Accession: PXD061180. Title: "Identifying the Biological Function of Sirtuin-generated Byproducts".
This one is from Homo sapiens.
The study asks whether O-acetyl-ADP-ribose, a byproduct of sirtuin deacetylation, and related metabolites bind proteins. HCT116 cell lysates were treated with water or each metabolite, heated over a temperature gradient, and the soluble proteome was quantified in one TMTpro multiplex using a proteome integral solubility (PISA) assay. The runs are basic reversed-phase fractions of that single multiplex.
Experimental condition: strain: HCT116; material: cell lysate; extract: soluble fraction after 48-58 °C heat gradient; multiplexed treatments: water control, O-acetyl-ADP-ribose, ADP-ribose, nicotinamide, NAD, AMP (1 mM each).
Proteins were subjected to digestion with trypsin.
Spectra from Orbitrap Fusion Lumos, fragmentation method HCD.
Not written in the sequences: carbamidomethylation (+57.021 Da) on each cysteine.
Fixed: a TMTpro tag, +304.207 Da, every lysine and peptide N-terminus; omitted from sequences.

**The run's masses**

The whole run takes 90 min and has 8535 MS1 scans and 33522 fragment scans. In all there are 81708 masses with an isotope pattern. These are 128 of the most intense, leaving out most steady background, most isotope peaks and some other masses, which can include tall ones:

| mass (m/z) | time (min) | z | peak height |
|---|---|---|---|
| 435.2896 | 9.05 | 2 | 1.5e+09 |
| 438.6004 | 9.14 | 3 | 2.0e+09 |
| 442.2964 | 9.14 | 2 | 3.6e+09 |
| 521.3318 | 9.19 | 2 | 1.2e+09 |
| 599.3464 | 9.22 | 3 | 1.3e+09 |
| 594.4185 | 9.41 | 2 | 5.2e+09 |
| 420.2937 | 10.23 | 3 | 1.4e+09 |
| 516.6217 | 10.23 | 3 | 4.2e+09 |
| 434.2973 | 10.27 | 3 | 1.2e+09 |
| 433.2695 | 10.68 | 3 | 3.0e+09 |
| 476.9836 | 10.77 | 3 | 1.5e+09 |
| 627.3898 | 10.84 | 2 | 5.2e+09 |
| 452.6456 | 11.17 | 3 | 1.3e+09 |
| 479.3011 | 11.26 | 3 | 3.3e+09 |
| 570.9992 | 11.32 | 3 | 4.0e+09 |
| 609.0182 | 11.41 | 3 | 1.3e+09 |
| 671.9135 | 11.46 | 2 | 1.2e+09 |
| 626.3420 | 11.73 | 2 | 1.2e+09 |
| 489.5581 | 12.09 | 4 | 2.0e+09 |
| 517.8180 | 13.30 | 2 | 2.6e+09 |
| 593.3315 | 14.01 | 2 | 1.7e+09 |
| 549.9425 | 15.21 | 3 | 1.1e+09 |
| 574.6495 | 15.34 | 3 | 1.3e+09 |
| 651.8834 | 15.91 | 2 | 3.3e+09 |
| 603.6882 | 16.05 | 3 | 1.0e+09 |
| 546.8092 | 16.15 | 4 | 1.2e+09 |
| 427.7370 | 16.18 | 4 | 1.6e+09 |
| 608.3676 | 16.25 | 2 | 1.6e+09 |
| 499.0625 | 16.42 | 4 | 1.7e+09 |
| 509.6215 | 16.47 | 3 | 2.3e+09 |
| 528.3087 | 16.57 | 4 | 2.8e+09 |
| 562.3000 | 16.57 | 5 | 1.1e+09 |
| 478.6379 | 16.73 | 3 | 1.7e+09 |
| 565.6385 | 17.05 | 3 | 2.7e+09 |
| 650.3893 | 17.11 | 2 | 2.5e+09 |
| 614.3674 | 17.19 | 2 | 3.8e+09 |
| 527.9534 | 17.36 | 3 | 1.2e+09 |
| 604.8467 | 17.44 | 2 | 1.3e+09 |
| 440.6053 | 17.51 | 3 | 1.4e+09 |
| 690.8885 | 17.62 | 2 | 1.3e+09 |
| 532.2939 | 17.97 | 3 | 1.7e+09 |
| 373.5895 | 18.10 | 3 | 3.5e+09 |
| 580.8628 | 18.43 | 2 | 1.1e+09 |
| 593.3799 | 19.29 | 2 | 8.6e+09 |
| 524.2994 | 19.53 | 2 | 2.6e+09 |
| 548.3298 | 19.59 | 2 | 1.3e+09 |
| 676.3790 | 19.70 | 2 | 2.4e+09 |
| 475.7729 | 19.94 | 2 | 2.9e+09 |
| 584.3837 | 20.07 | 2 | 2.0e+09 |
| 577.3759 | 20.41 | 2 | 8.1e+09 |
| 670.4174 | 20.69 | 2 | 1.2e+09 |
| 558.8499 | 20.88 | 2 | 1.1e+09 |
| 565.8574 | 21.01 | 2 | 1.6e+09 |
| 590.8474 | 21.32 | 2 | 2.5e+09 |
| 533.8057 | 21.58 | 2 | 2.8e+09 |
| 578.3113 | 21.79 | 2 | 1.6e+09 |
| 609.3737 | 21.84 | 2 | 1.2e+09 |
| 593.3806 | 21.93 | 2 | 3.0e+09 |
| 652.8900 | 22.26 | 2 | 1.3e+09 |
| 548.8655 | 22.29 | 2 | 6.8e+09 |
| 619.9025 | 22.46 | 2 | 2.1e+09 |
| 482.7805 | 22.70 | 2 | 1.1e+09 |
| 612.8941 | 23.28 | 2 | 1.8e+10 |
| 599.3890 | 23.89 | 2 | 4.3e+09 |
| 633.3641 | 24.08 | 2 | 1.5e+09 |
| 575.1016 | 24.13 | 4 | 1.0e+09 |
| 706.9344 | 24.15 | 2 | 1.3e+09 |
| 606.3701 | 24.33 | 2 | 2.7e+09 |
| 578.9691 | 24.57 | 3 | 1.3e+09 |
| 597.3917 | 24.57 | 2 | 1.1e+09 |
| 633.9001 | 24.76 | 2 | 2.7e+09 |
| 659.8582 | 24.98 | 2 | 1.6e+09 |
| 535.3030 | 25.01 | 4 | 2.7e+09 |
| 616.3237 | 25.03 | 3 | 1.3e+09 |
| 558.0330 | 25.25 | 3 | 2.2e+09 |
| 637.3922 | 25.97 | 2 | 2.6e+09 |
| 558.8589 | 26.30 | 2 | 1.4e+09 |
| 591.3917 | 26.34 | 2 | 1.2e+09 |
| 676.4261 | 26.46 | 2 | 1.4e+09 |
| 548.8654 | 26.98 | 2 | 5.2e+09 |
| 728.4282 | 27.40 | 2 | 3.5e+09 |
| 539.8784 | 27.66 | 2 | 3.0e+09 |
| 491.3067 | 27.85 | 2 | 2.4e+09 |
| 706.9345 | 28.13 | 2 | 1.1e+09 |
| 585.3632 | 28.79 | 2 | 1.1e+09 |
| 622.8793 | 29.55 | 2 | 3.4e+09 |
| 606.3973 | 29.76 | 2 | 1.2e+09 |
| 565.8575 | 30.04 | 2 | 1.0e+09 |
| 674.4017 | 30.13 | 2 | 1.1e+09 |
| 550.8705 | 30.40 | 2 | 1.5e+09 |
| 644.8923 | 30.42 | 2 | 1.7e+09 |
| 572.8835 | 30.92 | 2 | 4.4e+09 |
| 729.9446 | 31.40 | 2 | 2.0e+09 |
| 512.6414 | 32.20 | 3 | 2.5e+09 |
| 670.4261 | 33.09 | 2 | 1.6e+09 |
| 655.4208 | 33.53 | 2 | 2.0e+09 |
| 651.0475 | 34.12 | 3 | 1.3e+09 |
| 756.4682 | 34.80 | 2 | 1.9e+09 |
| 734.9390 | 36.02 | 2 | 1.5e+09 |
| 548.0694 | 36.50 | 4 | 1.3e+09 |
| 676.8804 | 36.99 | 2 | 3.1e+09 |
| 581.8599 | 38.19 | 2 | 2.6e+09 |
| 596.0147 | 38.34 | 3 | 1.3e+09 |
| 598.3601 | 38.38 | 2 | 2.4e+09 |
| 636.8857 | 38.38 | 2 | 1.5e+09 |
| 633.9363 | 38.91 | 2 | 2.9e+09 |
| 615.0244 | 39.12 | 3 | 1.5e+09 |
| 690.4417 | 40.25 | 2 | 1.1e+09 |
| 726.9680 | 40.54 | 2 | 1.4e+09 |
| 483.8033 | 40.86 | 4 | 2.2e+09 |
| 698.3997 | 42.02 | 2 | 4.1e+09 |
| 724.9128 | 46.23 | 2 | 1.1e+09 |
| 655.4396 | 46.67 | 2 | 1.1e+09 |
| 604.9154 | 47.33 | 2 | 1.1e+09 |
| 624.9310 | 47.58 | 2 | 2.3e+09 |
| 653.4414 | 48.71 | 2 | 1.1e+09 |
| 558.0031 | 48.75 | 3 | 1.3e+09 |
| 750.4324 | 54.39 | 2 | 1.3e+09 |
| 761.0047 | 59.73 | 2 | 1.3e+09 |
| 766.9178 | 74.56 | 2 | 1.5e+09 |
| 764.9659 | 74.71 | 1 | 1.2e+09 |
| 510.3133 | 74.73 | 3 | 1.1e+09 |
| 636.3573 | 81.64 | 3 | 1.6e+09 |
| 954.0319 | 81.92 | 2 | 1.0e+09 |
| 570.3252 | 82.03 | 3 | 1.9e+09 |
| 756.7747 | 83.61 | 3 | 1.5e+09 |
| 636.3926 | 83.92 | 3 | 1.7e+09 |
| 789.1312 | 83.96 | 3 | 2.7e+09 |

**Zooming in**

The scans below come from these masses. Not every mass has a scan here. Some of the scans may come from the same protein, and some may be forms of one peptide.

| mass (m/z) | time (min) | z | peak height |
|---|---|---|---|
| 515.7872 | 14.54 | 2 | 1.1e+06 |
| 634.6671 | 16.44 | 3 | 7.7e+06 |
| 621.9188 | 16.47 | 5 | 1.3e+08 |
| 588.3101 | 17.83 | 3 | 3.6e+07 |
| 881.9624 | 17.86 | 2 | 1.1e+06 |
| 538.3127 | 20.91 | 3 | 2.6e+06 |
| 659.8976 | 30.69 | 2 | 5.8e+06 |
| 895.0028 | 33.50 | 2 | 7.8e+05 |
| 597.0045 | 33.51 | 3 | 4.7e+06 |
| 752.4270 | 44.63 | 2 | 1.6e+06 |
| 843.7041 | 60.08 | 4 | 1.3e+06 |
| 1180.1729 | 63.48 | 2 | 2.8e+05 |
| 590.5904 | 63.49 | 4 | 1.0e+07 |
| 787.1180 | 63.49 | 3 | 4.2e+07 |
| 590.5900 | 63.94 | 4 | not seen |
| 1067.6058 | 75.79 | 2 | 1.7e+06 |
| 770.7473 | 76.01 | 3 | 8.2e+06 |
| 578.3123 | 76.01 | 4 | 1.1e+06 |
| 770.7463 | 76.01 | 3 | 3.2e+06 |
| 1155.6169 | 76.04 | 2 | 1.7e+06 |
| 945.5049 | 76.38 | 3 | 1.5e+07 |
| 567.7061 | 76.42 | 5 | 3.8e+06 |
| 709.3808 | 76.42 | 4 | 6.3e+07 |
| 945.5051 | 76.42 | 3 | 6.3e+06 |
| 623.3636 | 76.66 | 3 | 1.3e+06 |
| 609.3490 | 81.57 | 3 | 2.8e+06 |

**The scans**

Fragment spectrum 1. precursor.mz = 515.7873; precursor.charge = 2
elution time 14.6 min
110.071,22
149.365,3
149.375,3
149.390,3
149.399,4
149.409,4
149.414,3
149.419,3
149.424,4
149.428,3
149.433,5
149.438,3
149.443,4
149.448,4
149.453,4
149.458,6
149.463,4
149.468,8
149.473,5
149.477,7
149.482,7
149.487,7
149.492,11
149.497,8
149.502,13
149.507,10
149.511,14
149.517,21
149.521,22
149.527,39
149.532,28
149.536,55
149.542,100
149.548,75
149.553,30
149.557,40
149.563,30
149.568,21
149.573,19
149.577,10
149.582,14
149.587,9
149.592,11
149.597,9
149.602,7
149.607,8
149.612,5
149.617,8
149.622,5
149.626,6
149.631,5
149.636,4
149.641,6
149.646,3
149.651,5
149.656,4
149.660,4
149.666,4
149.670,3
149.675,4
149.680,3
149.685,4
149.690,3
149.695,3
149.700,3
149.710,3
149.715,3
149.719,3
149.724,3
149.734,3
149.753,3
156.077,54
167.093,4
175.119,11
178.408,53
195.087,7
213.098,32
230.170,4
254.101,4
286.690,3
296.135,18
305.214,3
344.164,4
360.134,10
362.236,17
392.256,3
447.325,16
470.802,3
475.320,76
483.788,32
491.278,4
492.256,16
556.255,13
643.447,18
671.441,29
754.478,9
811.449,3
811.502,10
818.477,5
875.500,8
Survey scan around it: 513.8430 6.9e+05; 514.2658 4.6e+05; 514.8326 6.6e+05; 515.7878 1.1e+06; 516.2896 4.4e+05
Top hit: GIPVM[+15.9949]GH (0.98)
Annotation:
m/z 110.071: Imm-H
m/z 156.077: y_1
m/z 195.087: y_2-H2O
m/z 213.098: y_2
m/z 296.135: y_3-CH4SO
m/z 305.214: intact tag
m/z 344.164: internal-PVM[+15.9949]
m/z 360.134: y_3
m/z 362.236: b_1
m/z 447.325: a_2
m/z 475.320: b_2
m/z 483.788: prec-CH4SO(2+)
m/z 492.256: y_5-CH4SO
m/z 556.255: y_5
m/z 643.447: a_4
m/z 671.441: b_4
m/z 754.478: b_5-CH4SO
m/z 811.502: b_6-CH4SO
m/z 818.477: b_5
m/z 875.500: b_6

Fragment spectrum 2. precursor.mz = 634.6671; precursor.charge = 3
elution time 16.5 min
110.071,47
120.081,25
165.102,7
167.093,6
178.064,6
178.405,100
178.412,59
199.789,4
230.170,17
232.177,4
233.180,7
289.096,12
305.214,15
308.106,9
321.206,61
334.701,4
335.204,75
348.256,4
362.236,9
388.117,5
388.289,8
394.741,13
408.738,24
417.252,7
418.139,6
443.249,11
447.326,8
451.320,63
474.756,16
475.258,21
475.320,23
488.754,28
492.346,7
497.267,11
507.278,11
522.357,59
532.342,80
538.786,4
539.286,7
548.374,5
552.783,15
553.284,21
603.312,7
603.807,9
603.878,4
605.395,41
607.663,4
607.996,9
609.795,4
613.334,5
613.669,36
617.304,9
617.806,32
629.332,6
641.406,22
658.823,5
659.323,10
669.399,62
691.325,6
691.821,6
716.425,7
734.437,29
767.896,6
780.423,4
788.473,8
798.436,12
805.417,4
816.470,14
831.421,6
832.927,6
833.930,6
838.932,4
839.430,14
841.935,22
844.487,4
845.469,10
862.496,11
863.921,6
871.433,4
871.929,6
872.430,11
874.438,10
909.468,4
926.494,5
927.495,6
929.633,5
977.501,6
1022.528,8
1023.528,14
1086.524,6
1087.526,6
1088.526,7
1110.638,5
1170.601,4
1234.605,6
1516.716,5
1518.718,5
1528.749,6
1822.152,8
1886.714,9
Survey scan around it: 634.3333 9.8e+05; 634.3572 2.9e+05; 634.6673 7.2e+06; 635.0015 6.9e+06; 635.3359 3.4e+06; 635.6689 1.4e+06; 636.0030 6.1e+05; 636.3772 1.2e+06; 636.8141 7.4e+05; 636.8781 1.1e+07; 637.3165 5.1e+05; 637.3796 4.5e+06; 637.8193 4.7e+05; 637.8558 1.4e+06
Top hit: GIGHFCQEM[+15.9949]AK (0.99)
Annotation:
m/z 110.071: Imm-H
m/z 120.081: Imm-F
m/z 305.214: intact tag
m/z 335.204: b_4(2+)
m/z 362.236: b_1
m/z 408.738: b_5(2+)
m/z 418.139: internal-CQE
m/z 447.326: a_2
m/z 451.320: y_1
m/z 475.320: b_2
m/z 488.754: b_6(2+)
m/z 522.357: y_2
m/z 532.342: b_3
m/z 552.783: b_7(2+)
m/z 605.395: y_3-CH4SO
m/z 613.334: prec-CH4SO(3+)
m/z 617.304: b_8(2+)
m/z 641.406: a_4
m/z 669.399: b_4
m/z 734.437: y_4-CH4SO
m/z 780.423: y_4-H2O
m/z 788.473: a_5
m/z 798.436: y_4
m/z 816.470: b_5
m/z 862.496: y_5-CH4SO
m/z 909.468: y_5-NH3
m/z 926.494: y_5
m/z 927.495: y_5 isotope
m/z 1022.528: y_6-CH4SO
m/z 1086.524: y_6
m/z 1087.526: b_7-NH3
m/z 1088.526: b_7-NH3 isotope

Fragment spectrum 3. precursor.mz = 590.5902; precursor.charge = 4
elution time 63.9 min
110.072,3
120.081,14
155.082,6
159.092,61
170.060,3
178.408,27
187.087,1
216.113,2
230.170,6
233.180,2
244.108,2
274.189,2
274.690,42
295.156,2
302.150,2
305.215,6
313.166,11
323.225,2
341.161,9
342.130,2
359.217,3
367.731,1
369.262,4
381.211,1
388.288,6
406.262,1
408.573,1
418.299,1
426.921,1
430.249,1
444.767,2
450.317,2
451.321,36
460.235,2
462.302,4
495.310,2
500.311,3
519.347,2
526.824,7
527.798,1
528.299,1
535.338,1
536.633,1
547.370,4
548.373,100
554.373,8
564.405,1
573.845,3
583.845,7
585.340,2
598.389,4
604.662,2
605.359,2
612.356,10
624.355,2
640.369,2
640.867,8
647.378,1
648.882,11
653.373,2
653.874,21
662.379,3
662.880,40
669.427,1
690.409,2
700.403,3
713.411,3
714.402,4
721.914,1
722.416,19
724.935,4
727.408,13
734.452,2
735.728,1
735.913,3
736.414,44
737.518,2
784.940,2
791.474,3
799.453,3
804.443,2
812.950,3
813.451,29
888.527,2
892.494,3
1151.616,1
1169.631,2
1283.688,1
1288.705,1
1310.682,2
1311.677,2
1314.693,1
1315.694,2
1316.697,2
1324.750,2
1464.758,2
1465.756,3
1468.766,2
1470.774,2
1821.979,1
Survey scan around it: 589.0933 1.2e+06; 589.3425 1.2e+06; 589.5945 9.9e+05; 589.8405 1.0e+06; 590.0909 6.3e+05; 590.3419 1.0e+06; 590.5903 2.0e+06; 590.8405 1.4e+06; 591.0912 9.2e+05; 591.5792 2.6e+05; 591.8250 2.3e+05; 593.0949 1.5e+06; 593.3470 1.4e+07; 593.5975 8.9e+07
Top hit: KWENGTFPGWPK (0.99)
Annotation:
m/z 120.081: Imm-F
m/z 155.082: internal-PG
m/z 159.092: Imm-W
m/z 216.113: internal-GW-CO
m/z 244.108: internal-GW
m/z 274.690: y_2(2+)
m/z 302.150: internal-FPG
m/z 305.215: intact tag
m/z 341.161: internal-PGW
m/z 359.217: y_3-NH3(2+)
m/z 367.731: y_3(2+)
m/z 369.262: b_1(2+)
m/z 444.767: y_5(2+)
m/z 451.321: y_1
m/z 462.302: b_2(2+)
m/z 526.824: b_3(2+)
m/z 548.373: y_2
m/z 583.845: b_4(2+)
m/z 612.356: b_5(2+)
m/z 653.874: b_6-H2O(2+)
m/z 662.880: b_6(2+)
m/z 727.408: b_7-H2O(2+)
m/z 734.452: y_3
m/z 736.414: b_7(2+)
m/z 737.518: b_1
m/z 784.940: b_8(2+)
m/z 791.474: y_4
m/z 804.443: b_9-H2O(2+)
m/z 813.451: b_9(2+)
m/z 888.527: y_5
m/z 1324.750: b_6

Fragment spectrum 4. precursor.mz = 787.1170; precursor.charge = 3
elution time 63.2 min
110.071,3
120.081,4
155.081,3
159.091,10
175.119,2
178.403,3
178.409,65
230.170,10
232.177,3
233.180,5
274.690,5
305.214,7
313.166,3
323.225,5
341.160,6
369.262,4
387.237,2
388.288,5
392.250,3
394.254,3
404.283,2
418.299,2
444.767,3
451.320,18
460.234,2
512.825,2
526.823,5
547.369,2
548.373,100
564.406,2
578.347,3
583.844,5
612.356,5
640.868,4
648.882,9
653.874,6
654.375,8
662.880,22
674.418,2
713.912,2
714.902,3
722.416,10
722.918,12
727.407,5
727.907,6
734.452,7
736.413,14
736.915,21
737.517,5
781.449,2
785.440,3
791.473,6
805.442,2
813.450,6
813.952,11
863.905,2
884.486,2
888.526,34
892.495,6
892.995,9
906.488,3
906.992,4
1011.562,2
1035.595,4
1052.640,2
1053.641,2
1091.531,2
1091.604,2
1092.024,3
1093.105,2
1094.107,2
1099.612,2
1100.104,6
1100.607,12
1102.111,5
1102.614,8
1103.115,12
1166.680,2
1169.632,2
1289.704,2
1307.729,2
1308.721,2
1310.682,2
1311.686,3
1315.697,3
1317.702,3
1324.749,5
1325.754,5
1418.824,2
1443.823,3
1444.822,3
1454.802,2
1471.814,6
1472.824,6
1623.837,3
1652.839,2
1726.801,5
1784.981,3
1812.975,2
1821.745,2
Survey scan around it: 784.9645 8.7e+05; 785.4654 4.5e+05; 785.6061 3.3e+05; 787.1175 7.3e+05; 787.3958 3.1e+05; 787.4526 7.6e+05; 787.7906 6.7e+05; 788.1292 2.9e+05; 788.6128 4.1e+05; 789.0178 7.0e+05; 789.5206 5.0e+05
The same neutral mass as scan 3, in a different charge state. Recurring here: that scan's b_9(2+), y_1, y_2, y_2(2+), y_3, y_4, y_5 and y_5(2+).
Top hit: KWENGTFPGWPK (0.99)
Annotation:
m/z 120.081: Imm-F
m/z 155.081: internal-PG
m/z 159.091: Imm-W
m/z 274.690: y_2(2+)
m/z 305.214: intact tag
m/z 341.160: internal-PGW
m/z 369.262: b_1(2+)
m/z 444.767: y_5(2+)
m/z 451.320: y_1
m/z 526.823: b_3(2+)
m/z 548.373: y_2
m/z 583.844: b_4(2+)
m/z 612.356: b_5(2+)
m/z 653.874: b_6-H2O(2+)
m/z 654.375: b_6-H2O(2+) isotope
m/z 662.880: b_6(2+)
m/z 727.407: b_7-H2O(2+)
m/z 727.907: b_7-H2O(2+) isotope
m/z 734.452: y_3
m/z 736.413: b_7(2+)
m/z 736.915: b_7(2+) isotope
m/z 737.517: b_1
m/z 781.449: prec-NH3(3+)
m/z 791.473: y_4
m/z 813.450: b_9(2+)
m/z 813.952: b_9(2+) isotope
m/z 888.526: y_5
m/z 906.488: b_10(2+)
m/z 906.992: b_10(2+) isotope
m/z 1035.595: y_6
m/z 1052.640: b_3
m/z 1053.641: b_3 isotope
m/z 1166.680: b_4
m/z 1289.704: y_9-H2O
m/z 1324.749: b_6
m/z 1325.754: b_6 isotope
m/z 1443.823: a_7
m/z 1444.822: a_7 isotope
m/z 1454.802: b_7-NH3
m/z 1471.814: b_7
m/z 1472.824: b_7 isotope

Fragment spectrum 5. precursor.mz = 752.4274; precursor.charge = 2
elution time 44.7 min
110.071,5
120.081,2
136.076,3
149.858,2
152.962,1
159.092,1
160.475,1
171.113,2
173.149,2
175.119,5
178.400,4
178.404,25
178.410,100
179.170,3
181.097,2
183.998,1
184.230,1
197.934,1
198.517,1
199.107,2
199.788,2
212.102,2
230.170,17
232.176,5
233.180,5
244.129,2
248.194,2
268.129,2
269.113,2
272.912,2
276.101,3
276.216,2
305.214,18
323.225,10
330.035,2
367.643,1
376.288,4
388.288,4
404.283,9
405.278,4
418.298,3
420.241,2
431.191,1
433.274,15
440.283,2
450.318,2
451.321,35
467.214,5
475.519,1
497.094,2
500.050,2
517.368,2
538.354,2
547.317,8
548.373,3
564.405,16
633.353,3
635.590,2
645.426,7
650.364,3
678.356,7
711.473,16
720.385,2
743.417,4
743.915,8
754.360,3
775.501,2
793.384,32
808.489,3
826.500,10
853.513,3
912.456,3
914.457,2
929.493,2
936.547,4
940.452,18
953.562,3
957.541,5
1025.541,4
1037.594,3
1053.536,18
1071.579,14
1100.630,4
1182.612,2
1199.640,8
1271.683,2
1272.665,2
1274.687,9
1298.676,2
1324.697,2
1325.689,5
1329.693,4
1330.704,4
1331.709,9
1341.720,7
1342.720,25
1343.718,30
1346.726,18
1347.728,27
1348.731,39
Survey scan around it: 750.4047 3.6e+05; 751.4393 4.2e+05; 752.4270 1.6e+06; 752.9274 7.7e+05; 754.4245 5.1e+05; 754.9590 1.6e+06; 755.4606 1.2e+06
Top hit: QNMDFLK (0.99)
Annotation:
m/z 120.081: Imm-F
m/z 305.214: intact tag
m/z 405.278: a_1
m/z 433.274: b_1
m/z 451.321: y_1
m/z 547.317: b_2
m/z 564.405: y_2
m/z 650.364: a_3
m/z 678.356: b_3
m/z 711.473: y_3
m/z 743.417: prec-H2O(2+)
m/z 743.915: prec-NH3(2+)
m/z 793.384: b_4
m/z 808.489: y_4-H2O
m/z 826.500: y_4
m/z 912.456: a_5
m/z 940.452: b_5
m/z 957.541: y_5
m/z 1025.541: a_6
m/z 1053.536: b_6
m/z 1071.579: y_6

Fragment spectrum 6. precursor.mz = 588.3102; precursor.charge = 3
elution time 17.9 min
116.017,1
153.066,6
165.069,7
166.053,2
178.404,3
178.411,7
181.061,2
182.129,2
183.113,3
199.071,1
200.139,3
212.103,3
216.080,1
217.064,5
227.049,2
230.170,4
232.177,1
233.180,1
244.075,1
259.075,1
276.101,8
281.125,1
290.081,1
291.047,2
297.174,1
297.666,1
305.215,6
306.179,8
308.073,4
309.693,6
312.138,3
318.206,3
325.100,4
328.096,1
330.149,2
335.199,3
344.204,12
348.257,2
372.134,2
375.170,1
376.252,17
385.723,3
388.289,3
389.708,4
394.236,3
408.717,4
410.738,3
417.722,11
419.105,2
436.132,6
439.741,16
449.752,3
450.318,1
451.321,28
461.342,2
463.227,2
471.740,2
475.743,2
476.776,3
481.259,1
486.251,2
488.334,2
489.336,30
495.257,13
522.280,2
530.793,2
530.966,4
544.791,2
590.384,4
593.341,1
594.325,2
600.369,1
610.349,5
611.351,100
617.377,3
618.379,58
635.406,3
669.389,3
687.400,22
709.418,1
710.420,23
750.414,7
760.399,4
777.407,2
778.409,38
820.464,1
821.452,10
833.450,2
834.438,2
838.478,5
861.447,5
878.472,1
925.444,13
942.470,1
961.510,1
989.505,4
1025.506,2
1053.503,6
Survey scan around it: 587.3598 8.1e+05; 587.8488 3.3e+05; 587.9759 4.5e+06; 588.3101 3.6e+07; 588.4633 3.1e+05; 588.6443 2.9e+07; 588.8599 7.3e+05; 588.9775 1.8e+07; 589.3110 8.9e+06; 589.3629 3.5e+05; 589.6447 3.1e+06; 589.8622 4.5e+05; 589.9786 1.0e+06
Top hit: ALECM[+15.9949]QVCK (0.99)
Annotation:
m/z 276.101: internal-M[+15.9949]Q
m/z 290.081: internal-EC
m/z 297.666: y_2-NH3(2+)
m/z 305.215: intact tag
m/z 306.179: y_2(2+)
m/z 308.073: internal-CM[+15.9949]
m/z 348.257: a_1
m/z 375.170: internal-M[+15.9949]QV
m/z 376.252: b_1
m/z 436.132: internal-CM[+15.9949]Q
m/z 451.321: y_1
m/z 461.342: a_2
m/z 463.227: y_8(3+)
m/z 489.336: b_2
m/z 590.384: a_3
m/z 593.341: y_2-H2O
m/z 594.325: y_2-NH3
m/z 600.369: b_3-H2O
m/z 611.351: y_2
m/z 618.379: b_3
m/z 710.420: y_3
m/z 750.414: a_4
m/z 760.399: b_4-H2O
m/z 778.409: b_4
m/z 820.464: y_4-H2O
m/z 821.452: y_4-NH3
m/z 838.478: y_4
m/z 861.447: b_5-CH4SO
m/z 925.444: b_5
m/z 989.505: b_6-CH4SO
m/z 1025.506: a_6
m/z 1053.503: b_6

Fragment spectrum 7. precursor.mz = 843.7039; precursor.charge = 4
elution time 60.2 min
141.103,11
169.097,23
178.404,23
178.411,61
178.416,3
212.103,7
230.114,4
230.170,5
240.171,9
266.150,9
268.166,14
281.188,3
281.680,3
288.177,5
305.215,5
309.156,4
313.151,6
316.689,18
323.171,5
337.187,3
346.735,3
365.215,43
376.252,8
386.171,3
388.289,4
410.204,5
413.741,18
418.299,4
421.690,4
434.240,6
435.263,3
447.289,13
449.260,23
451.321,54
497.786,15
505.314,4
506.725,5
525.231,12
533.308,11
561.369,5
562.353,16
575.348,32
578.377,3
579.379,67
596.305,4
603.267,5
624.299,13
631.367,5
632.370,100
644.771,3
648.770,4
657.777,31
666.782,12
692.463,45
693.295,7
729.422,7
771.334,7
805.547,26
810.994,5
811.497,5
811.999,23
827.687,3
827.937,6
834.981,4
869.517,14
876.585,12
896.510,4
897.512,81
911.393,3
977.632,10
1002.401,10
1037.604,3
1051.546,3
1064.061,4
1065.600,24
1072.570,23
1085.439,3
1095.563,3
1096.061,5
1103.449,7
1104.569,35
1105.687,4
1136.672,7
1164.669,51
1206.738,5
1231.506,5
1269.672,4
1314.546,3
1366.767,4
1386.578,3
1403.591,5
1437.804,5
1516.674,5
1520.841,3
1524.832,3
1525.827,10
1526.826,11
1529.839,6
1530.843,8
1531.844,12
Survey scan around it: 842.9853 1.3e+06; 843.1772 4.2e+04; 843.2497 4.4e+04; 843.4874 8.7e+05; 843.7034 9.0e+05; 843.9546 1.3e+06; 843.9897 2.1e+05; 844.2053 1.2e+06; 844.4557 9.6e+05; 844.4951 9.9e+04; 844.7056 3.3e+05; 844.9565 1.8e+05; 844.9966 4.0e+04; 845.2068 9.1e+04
Top hit: AAQGPPAPAVPPNTDVM[+15.9949]ACTQTALLQK (0.99)
Annotation:
m/z 141.103: internal-PA-CO
m/z 169.097: internal-PA
m/z 212.103: internal-PN
m/z 230.114: internal-TQ
m/z 266.150: internal-PPA
m/z 268.166: internal-PAV
m/z 281.680: y_2-NH3(2+)
m/z 305.215: intact tag
m/z 309.156: internal-PPN
m/z 313.151: internal-PNT
m/z 323.171: internal-GPPA
m/z 337.187: internal-PAPA
m/z 346.735: y_3(2+)
m/z 376.252: b_1
m/z 410.204: internal-PPNT
m/z 434.240: internal-PPAPA
m/z 447.289: b_2
m/z 451.321: y_1
m/z 525.231: internal-PPNTD
m/z 533.308: internal-PPAPAV
m/z 561.369: y_2-H2O
m/z 562.353: y_2-NH3
m/z 575.348: b_3
m/z 579.379: y_2
m/z 624.299: internal-PPNTDV
m/z 632.370: b_4
m/z 692.463: y_3
m/z 729.422: b_5
m/z 805.547: y_4
m/z 869.517: a_7
m/z 876.585: y_5
m/z 897.512: b_7
m/z 977.632: y_6
m/z 1037.604: a_9
m/z 1065.600: b_9
m/z 1072.570: y_17-CH4SO(2+)
m/z 1095.563: y_17-H2O(2+)
m/z 1096.061: y_17-NH3(2+)
m/z 1104.569: y_17(2+)
m/z 1105.687: y_7
m/z 1136.672: a_10
m/z 1164.669: b_10
m/z 1206.738: y_8
m/z 1366.767: y_9
m/z 1437.804: y_10
m/z 1520.841: y_11-CH4SO

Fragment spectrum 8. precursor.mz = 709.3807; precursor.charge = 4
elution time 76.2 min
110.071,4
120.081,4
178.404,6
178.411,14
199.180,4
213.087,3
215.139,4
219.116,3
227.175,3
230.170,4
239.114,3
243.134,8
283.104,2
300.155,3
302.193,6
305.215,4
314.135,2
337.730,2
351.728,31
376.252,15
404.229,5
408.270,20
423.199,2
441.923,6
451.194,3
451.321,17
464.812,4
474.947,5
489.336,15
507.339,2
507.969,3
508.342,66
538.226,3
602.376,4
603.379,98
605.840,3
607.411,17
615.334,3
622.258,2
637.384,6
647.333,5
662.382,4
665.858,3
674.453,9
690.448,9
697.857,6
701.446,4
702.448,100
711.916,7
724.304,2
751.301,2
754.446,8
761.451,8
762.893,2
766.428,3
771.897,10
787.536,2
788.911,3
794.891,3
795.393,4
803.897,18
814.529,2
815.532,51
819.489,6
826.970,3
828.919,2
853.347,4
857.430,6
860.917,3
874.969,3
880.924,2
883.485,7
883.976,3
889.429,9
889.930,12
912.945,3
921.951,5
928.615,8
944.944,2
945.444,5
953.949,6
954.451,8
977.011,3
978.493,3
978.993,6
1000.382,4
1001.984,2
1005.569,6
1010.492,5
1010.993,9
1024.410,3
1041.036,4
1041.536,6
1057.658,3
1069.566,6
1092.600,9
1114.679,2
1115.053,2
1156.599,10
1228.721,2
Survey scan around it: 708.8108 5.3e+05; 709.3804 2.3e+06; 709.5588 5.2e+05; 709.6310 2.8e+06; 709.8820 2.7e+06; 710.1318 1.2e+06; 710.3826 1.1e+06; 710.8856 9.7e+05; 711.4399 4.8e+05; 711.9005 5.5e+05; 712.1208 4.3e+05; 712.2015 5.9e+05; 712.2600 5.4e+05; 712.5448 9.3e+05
Top hit: AINVLLEGNPDTHSWEM[+15.9949]VGK (0.99)
Annotation:
m/z 110.071: Imm-H
m/z 199.180: internal-LL-CO
m/z 213.087: internal-PD
m/z 215.139: internal-LE-CO
m/z 227.175: internal-LL
m/z 239.114: internal-TH
m/z 243.134: internal-LE
m/z 300.155: internal-LEG
m/z 305.215: intact tag
m/z 314.135: internal-PDT
m/z 376.252: b_1
m/z 451.194: internal-PDTH
m/z 451.321: y_1
m/z 489.336: b_2
m/z 508.342: y_2
m/z 538.226: internal-PDTHS
m/z 603.379: b_3
m/z 607.411: y_3
m/z 615.334: y_8-CH4SO(2+)
m/z 647.333: y_8(2+)
m/z 665.858: y_9-CH4SO(2+)
m/z 674.453: a_4
m/z 690.448: y_4-CH4SO
m/z 697.857: y_9(2+)
m/z 702.448: b_4
m/z 724.304: internal-PDTHSW
m/z 754.446: y_4
m/z 771.897: y_11-CH4SO(2+)
m/z 787.536: a_5
m/z 794.891: y_11-H2O(2+)
m/z 795.393: y_11-H2O(2+) isotope
m/z 803.897: y_11(2+)
m/z 815.532: b_5
m/z 819.489: y_5-CH4SO
m/z 828.919: y_12-CH4SO(2+)
m/z 857.430: y_13-CH4SO(2+)
m/z 860.917: y_12(2+)
m/z 874.969: b_14-NH3(2+)
m/z 880.924: y_13-NH3(2+)
m/z 883.485: y_5
m/z 889.429: y_13(2+)
m/z 889.930: y_13(2+) isotope
m/z 921.951: y_14-CH4SO(2+)
m/z 928.615: b_6
m/z 944.944: y_14-H2O(2+)
m/z 945.444: y_14-NH3(2+)
m/z 953.949: y_14(2+)
m/z 954.451: y_14(2+) isotope
m/z 978.493: y_15-CH4SO(2+)
m/z 978.993: y_15-CH4SO(2+) isotope
m/z 1001.984: y_15-NH3(2+)
m/z 1005.569: y_6-CH4SO
m/z 1010.492: y_15(2+)
m/z 1010.993: y_15(2+) isotope
m/z 1041.036: b_16(2+)
m/z 1041.536: b_16(2+) isotope
m/z 1057.658: b_7
m/z 1069.566: y_6
m/z 1092.600: y_7-CH4SO
m/z 1114.679: b_8
m/z 1156.599: y_7
m/z 1228.721: b_9

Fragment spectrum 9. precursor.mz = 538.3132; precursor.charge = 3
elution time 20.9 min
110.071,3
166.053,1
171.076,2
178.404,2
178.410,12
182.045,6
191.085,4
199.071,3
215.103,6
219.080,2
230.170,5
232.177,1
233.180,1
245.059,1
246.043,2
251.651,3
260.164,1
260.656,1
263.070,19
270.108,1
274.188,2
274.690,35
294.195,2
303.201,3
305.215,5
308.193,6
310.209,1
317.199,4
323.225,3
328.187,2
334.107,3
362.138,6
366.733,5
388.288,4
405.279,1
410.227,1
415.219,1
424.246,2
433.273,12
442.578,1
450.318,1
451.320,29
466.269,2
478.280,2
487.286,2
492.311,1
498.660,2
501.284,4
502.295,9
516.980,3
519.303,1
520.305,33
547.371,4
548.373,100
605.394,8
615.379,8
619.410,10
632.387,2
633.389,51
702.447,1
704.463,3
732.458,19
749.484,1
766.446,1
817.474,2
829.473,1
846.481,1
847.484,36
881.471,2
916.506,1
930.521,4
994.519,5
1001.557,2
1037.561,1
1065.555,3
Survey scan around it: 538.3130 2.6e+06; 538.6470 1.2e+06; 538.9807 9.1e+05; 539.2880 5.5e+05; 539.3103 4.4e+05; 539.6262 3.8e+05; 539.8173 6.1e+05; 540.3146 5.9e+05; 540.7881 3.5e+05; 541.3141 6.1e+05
Top hit: QSLVDM[+15.9949]APK (0.99)
Annotation:
m/z 191.085: internal-M[+15.9949]A-CO
m/z 215.103: internal-VD
m/z 219.080: internal-M[+15.9949]A
m/z 263.070: internal-DM[+15.9949]
m/z 274.690: y_2(2+)
m/z 305.215: intact tag
m/z 310.209: y_3(2+)
m/z 328.187: internal-LVD
m/z 334.107: internal-DM[+15.9949]A
m/z 362.138: internal-VDM[+15.9949]
m/z 405.279: a_1
m/z 415.219: internal-SLVD
m/z 433.273: b_1
m/z 451.320: y_1
m/z 492.311: a_2
m/z 502.295: b_2-H2O
m/z 516.980: prec-CH4SO(3+)
m/z 520.305: b_2
m/z 548.373: y_2
m/z 605.394: a_3
m/z 615.379: b_3-H2O
m/z 619.410: y_3
m/z 633.389: b_3
m/z 702.447: y_4-CH4SO
m/z 704.463: a_4
m/z 732.458: b_4
m/z 766.446: y_4
m/z 817.474: y_5-CH4SO
m/z 829.473: b_5-H2O
m/z 847.484: b_5
m/z 881.471: y_5
m/z 930.521: b_6-CH4SO
m/z 994.519: b_6
m/z 1001.557: b_7-CH4SO
m/z 1037.561: a_7
m/z 1065.555: b_7

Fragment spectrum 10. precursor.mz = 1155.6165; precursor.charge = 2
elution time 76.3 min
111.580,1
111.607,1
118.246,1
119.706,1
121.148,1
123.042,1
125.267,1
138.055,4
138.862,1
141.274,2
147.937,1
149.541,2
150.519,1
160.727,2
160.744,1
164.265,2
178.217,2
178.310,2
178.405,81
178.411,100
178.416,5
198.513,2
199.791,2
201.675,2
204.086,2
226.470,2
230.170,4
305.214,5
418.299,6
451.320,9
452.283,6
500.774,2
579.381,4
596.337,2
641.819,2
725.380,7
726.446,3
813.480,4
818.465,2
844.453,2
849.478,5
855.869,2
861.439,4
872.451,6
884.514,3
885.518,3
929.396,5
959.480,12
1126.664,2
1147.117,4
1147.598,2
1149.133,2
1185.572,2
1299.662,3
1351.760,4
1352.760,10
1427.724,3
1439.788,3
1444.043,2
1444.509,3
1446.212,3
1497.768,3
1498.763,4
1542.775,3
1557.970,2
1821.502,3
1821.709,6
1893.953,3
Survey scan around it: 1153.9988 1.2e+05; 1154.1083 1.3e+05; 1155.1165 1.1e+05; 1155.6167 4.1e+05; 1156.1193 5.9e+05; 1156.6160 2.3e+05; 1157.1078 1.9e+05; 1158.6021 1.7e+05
Top hit: FGSEFSPELQASFQK (0.99)
Annotation:
m/z 305.214: intact tag
m/z 451.320: y_1
m/z 452.283: b_1
m/z 579.381: y_2
m/z 596.337: b_3
m/z 725.380: b_4
m/z 726.446: y_3
m/z 813.480: y_4
m/z 844.453: a_5
m/z 872.451: b_5
m/z 884.514: y_5
m/z 959.480: b_6
m/z 1147.117: prec-NH3(2+)
m/z 1185.572: b_8
m/z 1351.760: y_9
m/z 1497.768: b_11
m/z 1498.763: b_11 isotope

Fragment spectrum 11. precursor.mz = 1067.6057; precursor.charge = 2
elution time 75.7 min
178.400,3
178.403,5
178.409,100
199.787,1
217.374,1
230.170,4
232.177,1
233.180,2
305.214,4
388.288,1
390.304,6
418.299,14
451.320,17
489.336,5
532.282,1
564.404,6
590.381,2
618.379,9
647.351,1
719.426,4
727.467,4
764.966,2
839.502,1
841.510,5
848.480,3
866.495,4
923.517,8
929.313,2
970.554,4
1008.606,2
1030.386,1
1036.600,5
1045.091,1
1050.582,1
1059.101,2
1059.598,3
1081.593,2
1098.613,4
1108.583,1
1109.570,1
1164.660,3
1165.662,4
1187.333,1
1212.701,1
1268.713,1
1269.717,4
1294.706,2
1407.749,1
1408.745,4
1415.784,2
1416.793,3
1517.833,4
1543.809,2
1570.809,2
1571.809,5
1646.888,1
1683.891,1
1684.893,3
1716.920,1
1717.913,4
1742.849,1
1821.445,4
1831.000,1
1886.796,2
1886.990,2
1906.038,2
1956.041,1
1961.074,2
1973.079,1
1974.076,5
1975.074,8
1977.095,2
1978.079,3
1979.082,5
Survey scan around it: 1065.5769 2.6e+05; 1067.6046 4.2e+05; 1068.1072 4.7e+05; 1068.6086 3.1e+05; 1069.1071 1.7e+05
Top hit: IAETFGLQENYIK (0.99)
Annotation:
m/z 305.214: intact tag
m/z 390.304: a_1
m/z 418.299: b_1
m/z 451.320: y_1
m/z 489.336: b_2
m/z 564.404: y_2
m/z 590.381: a_3
m/z 618.379: b_3
m/z 719.426: b_4
m/z 727.467: y_3
m/z 841.510: y_4
m/z 848.480: b_5-H2O
m/z 866.495: b_5
m/z 923.517: b_6
m/z 970.554: y_5
m/z 1008.606: a_7
m/z 1036.600: b_7
m/z 1059.101: prec-NH3(2+)
m/z 1059.598: prec-NH3(2+) isotope
m/z 1081.593: y_6-NH3
m/z 1098.613: y_6
m/z 1164.660: b_8
m/z 1165.662: b_8 isotope
m/z 1268.713: y_8
m/z 1407.749: b_10
m/z 1415.784: y_9
m/z 1416.793: y_9 isotope
m/z 1570.809: b_11
m/z 1683.891: b_12
m/z 1716.920: y_12

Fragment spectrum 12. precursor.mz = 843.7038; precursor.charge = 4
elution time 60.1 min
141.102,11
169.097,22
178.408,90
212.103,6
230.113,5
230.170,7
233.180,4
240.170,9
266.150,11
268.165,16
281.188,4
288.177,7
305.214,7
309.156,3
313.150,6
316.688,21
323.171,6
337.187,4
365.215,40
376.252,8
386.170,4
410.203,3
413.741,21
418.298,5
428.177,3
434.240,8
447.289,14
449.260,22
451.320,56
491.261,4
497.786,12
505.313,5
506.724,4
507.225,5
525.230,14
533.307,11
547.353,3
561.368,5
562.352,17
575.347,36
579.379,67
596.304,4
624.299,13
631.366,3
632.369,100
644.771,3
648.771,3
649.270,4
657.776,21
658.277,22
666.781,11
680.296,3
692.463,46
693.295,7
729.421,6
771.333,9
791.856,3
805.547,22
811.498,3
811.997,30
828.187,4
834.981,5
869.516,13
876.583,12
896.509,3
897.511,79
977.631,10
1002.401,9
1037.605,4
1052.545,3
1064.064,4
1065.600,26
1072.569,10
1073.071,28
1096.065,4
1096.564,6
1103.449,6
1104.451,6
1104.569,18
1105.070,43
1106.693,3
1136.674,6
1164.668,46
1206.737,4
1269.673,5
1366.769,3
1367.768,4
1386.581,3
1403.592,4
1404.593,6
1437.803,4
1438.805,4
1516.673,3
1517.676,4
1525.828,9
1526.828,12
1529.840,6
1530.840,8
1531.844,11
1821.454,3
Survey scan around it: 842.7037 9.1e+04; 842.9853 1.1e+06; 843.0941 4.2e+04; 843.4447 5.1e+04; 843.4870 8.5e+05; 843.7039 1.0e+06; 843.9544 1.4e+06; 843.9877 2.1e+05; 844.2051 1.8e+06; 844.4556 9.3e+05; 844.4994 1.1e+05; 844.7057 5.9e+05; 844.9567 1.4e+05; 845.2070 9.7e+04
Same precursor as scan 7 and at about the same time. Recurring here: that scan's y_3, y_4, y_5, y_6, y_8, y_9, y_10 and y_17(2+).
Top hit: AAQGPPAPAVPPNTDVM[+15.9949]ACTQTALLQK (0.99)
Annotation:
m/z 141.102: internal-PA-CO
m/z 169.097: internal-PA
m/z 212.103: internal-PN
m/z 230.113: internal-TQ
m/z 266.150: internal-PPA
m/z 268.165: internal-PAV
m/z 305.214: intact tag
m/z 309.156: internal-PPN
m/z 313.150: internal-PNT
m/z 323.171: internal-GPPA
m/z 337.187: internal-PAPA
m/z 376.252: b_1
m/z 410.203: internal-PPNT
m/z 428.177: internal-PNTD
m/z 434.240: internal-PPAPA
m/z 447.289: b_2
m/z 451.320: y_1
m/z 525.230: internal-PPNTD
m/z 533.307: internal-PPAPAV
m/z 547.353: a_3
m/z 561.368: y_2-H2O
m/z 562.352: y_2-NH3
m/z 575.347: b_3
m/z 579.379: y_2
m/z 624.299: internal-PPNTDV
m/z 632.369: b_4
m/z 692.463: y_3
m/z 729.421: b_5
m/z 805.547: y_4
m/z 869.516: a_7
m/z 876.583: y_5
m/z 897.511: b_7
m/z 977.631: y_6
m/z 1037.605: a_9
m/z 1065.600: b_9
m/z 1072.569: y_17-CH4SO(2+)
m/z 1096.065: y_17-NH3(2+)
m/z 1096.564: y_17-NH3(2+) isotope
m/z 1104.569: y_17(2+)
m/z 1105.070: y_17(2+) isotope
m/z 1136.674: a_10
m/z 1164.668: b_10
m/z 1206.737: y_8
m/z 1366.769: y_9
m/z 1367.768: y_9 isotope
m/z 1437.803: y_10
m/z 1438.805: y_10 isotope

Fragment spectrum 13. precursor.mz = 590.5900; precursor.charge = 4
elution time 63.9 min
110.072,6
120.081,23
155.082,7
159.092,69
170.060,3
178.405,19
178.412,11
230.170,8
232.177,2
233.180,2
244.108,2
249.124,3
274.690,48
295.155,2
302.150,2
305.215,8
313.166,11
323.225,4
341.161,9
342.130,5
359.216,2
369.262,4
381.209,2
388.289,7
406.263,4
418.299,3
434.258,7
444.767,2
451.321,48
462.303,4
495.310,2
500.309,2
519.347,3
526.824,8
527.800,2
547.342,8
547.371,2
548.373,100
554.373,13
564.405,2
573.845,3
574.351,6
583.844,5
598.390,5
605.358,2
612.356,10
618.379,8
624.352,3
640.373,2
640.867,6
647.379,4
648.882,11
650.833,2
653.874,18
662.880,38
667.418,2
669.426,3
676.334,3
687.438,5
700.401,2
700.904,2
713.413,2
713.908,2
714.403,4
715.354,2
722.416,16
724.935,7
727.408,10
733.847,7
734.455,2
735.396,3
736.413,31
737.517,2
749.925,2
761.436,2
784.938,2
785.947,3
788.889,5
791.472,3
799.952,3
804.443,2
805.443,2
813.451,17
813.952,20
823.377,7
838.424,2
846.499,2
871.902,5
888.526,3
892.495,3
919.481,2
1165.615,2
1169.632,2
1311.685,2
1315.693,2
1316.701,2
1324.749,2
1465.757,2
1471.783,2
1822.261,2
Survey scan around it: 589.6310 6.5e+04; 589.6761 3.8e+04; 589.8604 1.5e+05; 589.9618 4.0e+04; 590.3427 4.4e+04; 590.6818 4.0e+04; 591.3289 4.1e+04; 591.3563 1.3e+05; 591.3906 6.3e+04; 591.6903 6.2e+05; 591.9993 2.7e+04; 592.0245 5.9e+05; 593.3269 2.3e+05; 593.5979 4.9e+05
The same precursor as scan 3 and at about the same time. Shared peaks include scan 3's b_9(2+), y_1, y_2, y_2(2+), y_3, y_4, y_5 and y_5(2+).
Top hit: KWENGTFPGWPK (0.99)
Annotation:
m/z 120.081: Imm-F
m/z 155.082: internal-PG
m/z 159.092: Imm-W
m/z 244.108: internal-GW
m/z 249.124: internal-TF
m/z 274.690: y_2(2+)
m/z 302.150: internal-FPG
m/z 305.215: intact tag
m/z 341.161: internal-PGW
m/z 359.216: y_3-NH3(2+)
m/z 369.262: b_1(2+)
m/z 444.767: y_5(2+)
m/z 451.321: y_1
m/z 462.303: b_2(2+)
m/z 526.824: b_3(2+)
m/z 548.373: y_2
m/z 583.844: b_4(2+)
m/z 612.356: b_5(2+)
m/z 653.874: b_6-H2O(2+)
m/z 662.880: b_6(2+)
m/z 727.408: b_7-H2O(2+)
m/z 734.455: y_3
m/z 736.413: b_7(2+)
m/z 737.517: b_1
m/z 784.938: b_8(2+)
m/z 791.472: y_4
m/z 804.443: b_9-H2O(2+)
m/z 813.451: b_9(2+)
m/z 813.952: b_9(2+) isotope
m/z 888.526: y_5
m/z 1324.749: b_6

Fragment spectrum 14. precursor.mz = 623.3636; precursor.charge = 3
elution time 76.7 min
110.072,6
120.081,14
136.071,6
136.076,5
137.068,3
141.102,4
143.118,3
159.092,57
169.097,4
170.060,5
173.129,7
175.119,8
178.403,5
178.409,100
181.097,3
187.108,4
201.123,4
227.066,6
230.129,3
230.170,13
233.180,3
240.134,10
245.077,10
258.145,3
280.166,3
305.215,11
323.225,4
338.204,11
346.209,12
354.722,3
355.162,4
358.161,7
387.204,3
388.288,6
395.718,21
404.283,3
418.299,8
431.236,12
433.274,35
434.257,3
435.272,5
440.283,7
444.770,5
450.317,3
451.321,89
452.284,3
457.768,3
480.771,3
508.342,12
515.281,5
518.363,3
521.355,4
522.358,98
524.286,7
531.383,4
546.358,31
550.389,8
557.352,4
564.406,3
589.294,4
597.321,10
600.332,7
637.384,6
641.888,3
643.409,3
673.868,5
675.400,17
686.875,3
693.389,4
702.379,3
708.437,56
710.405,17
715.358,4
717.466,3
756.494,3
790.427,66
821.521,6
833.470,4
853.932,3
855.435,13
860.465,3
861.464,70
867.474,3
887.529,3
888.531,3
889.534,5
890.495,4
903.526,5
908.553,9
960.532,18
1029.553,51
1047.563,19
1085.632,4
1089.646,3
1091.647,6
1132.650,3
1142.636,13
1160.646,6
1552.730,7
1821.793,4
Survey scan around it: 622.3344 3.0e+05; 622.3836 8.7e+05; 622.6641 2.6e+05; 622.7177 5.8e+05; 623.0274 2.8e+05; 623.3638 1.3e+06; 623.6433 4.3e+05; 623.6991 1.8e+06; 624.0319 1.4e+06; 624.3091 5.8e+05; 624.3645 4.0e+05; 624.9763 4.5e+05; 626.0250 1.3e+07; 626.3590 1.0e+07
Top hit: QIEDAVSLWAK (0.99)
Annotation:
m/z 159.092: Imm-W
m/z 169.097: internal-VS-H2O
m/z 173.129: internal-SL-CO
m/z 187.108: internal-VS
m/z 201.123: internal-SL
m/z 227.066: internal-ED-H2O
m/z 240.134: internal-AVS-H2O
m/z 245.077: internal-ED
m/z 258.145: internal-AVS
m/z 305.215: intact tag
m/z 346.209: y_3-NH3(2+)
m/z 354.722: y_3(2+)
m/z 358.161: internal-IED
m/z 387.204: internal-SLW
m/z 433.274: b_1
m/z 451.321: y_1
m/z 518.363: a_2
m/z 522.358: y_2
m/z 546.358: b_2
m/z 675.400: b_3
m/z 708.437: y_3
m/z 790.427: b_4
m/z 821.521: y_4
m/z 833.470: a_5
m/z 861.464: b_5
m/z 908.553: y_5
m/z 960.532: b_6
m/z 1029.553: b_7-H2O
m/z 1047.563: b_7
m/z 1132.650: a_8
m/z 1142.636: b_8-H2O
m/z 1160.646: b_8

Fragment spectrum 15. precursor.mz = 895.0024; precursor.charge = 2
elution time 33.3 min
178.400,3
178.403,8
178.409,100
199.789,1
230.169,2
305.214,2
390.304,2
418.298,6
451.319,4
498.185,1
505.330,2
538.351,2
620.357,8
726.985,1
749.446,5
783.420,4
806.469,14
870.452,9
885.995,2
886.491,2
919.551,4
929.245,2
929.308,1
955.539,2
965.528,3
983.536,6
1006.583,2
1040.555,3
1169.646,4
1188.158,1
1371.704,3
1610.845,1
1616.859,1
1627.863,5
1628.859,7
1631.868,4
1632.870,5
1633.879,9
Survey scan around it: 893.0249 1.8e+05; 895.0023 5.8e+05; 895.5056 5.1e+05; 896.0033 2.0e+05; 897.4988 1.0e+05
Top hit: LSDYSIGPNSK (0.99)
Annotation:
m/z 305.214: intact tag
m/z 390.304: a_1
m/z 418.298: b_1
m/z 451.319: y_1
m/z 505.330: b_2
m/z 538.351: y_2
m/z 620.357: b_3
m/z 749.446: y_4
m/z 783.420: b_4
m/z 806.469: y_5
m/z 870.452: b_5
m/z 885.995: prec-H2O(2+)
m/z 886.491: prec-NH3(2+)
m/z 919.551: y_6
m/z 955.539: a_6
m/z 965.528: b_6-H2O
m/z 983.536: b_6
m/z 1006.583: y_7
m/z 1040.555: b_7
m/z 1169.646: y_8
m/z 1371.704: y_10

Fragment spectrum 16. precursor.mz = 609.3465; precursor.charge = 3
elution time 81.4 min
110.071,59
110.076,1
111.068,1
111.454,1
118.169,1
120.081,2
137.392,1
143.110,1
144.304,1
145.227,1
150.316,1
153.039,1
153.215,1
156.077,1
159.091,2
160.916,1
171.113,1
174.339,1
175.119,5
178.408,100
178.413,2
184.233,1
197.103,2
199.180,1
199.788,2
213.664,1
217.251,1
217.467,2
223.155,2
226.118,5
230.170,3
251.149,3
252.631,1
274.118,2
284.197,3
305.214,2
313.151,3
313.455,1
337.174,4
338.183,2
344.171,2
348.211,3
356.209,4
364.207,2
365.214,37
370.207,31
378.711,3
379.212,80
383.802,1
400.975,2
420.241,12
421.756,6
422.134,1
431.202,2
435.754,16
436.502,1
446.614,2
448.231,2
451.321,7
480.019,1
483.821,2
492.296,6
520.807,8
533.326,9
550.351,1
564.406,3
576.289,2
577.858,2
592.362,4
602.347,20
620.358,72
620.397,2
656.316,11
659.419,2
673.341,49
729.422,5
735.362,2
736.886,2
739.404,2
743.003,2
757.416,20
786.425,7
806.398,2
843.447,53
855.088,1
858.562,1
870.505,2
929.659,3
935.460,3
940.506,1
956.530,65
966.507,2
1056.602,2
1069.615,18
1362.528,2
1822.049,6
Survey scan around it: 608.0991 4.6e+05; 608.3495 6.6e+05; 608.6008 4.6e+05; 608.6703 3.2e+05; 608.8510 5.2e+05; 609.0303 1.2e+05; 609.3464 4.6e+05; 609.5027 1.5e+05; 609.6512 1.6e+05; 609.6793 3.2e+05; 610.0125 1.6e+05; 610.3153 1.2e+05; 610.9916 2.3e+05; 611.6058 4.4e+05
Top hit: DLSHILGIPQSWR (0.99)
Annotation:
m/z 110.071: Imm-H
m/z 159.091: Imm-W
m/z 171.113: internal-LG
m/z 175.119: y_1
m/z 223.155: internal-HI-CO
m/z 226.118: internal-PQ
m/z 251.149: internal-HI
m/z 274.118: internal-SW
m/z 284.197: internal-ILG
m/z 305.214: intact tag
m/z 313.151: internal-PQS
m/z 337.174: y_5(2+)
m/z 338.183: internal-LSH
m/z 344.171: y_2-NH3
m/z 370.207: b_4-H2O(2+)
m/z 379.212: b_4(2+)
m/z 420.241: b_1
m/z 431.202: y_3-NH3
m/z 435.754: b_5(2+)
m/z 448.231: y_3
m/z 492.296: b_6(2+)
m/z 520.807: b_7(2+)
m/z 533.326: b_2
m/z 576.289: y_4
m/z 592.362: a_3
m/z 602.347: b_3-H2O
m/z 620.358: b_3
m/z 656.316: y_5-NH3
m/z 673.341: y_5
m/z 729.422: a_4
m/z 739.404: b_4-H2O
m/z 757.416: b_4
m/z 786.425: y_6
m/z 843.447: y_7
m/z 870.505: b_5
m/z 956.530: y_8
m/z 1069.615: y_9

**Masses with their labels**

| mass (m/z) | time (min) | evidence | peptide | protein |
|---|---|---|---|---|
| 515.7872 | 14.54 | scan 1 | GIPVM[+15.9949]GH | ALDH18A1 |
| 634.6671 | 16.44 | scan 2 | GIGHFCQEM[+15.9949]AK | SDSL |
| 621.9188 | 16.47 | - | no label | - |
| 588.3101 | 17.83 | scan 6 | ALECM[+15.9949]QVCK | SDSL |
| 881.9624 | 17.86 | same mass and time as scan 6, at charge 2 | ALECM[+15.9949]QVCK | SDSL |
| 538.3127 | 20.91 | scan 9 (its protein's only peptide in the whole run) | QSLVDM[+15.9949]APK | POLR2E (rests on one peptide) |
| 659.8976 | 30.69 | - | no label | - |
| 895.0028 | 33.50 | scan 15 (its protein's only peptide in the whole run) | LSDYSIGPNSK | UBL4A (rests on one peptide) |
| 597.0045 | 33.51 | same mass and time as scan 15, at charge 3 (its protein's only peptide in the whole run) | LSDYSIGPNSK | UBL4A (rests on one peptide) |
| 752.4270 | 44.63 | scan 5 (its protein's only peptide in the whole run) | QNMDFLK | HAUS1 (rests on one peptide) |
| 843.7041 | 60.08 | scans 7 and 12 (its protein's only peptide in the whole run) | AAQGPPAPAVPPNTDVM[+15.9949]ACTQTALLQK | ZNRD2 (rests on one peptide) |
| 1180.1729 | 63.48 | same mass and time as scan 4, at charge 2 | KWENGTFPGWPK | SF3A3 |
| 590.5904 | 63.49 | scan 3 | KWENGTFPGWPK | SF3A3 |
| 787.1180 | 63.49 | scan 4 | KWENGTFPGWPK | SF3A3 |
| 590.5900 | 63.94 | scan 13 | KWENGTFPGWPK | SF3A3 |
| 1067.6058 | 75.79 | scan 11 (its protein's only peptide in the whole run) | IAETFGLQENYIK | NUB1 (rests on one peptide) |
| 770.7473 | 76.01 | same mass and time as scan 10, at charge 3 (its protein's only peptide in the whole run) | FGSEFSPELQASFQK | Hemoglobin fetal subunit beta (P02081) of Bos taurus (or a close relative), a contaminant (rests on one peptide) |
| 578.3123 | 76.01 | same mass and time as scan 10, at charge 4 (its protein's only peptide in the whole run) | FGSEFSPELQASFQK | Hemoglobin fetal subunit beta (P02081) of Bos taurus (or a close relative), a contaminant (rests on one peptide) |
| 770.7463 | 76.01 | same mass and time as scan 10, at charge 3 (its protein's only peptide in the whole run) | FGSEFSPELQASFQK | Hemoglobin fetal subunit beta (P02081) of Bos taurus (or a close relative), a contaminant (rests on one peptide) |
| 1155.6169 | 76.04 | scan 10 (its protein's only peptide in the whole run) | FGSEFSPELQASFQK | Hemoglobin fetal subunit beta (P02081) of Bos taurus (or a close relative), a contaminant (rests on one peptide) |
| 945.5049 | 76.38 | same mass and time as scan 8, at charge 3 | AINVLLEGNPDTHSWEM[+15.9949]VGK | UBAP2L |
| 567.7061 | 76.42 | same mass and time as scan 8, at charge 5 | AINVLLEGNPDTHSWEM[+15.9949]VGK | UBAP2L |
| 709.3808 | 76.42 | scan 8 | AINVLLEGNPDTHSWEM[+15.9949]VGK | UBAP2L |
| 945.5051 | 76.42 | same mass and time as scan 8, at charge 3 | AINVLLEGNPDTHSWEM[+15.9949]VGK | UBAP2L |
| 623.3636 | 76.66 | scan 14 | QIEDAVSLWAK | SF3A3 |
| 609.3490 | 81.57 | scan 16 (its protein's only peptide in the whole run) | DLSHILGIPQSWR | RNF213 (rests on one peptide) |

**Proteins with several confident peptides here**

- Scans 2 and 6: 2 peptides of Serine dehydratase-like (SDSL, Q96GA7). These scans cover residues 51-61 and 238-246 of its 329 residues.
- Scans 3, 4, 13 and 14: 2 peptides of Splicing factor 3A subunit 3 (SF3A3, Q12874). These scans cover residues 220-231 and 451-461 of its 501 residues.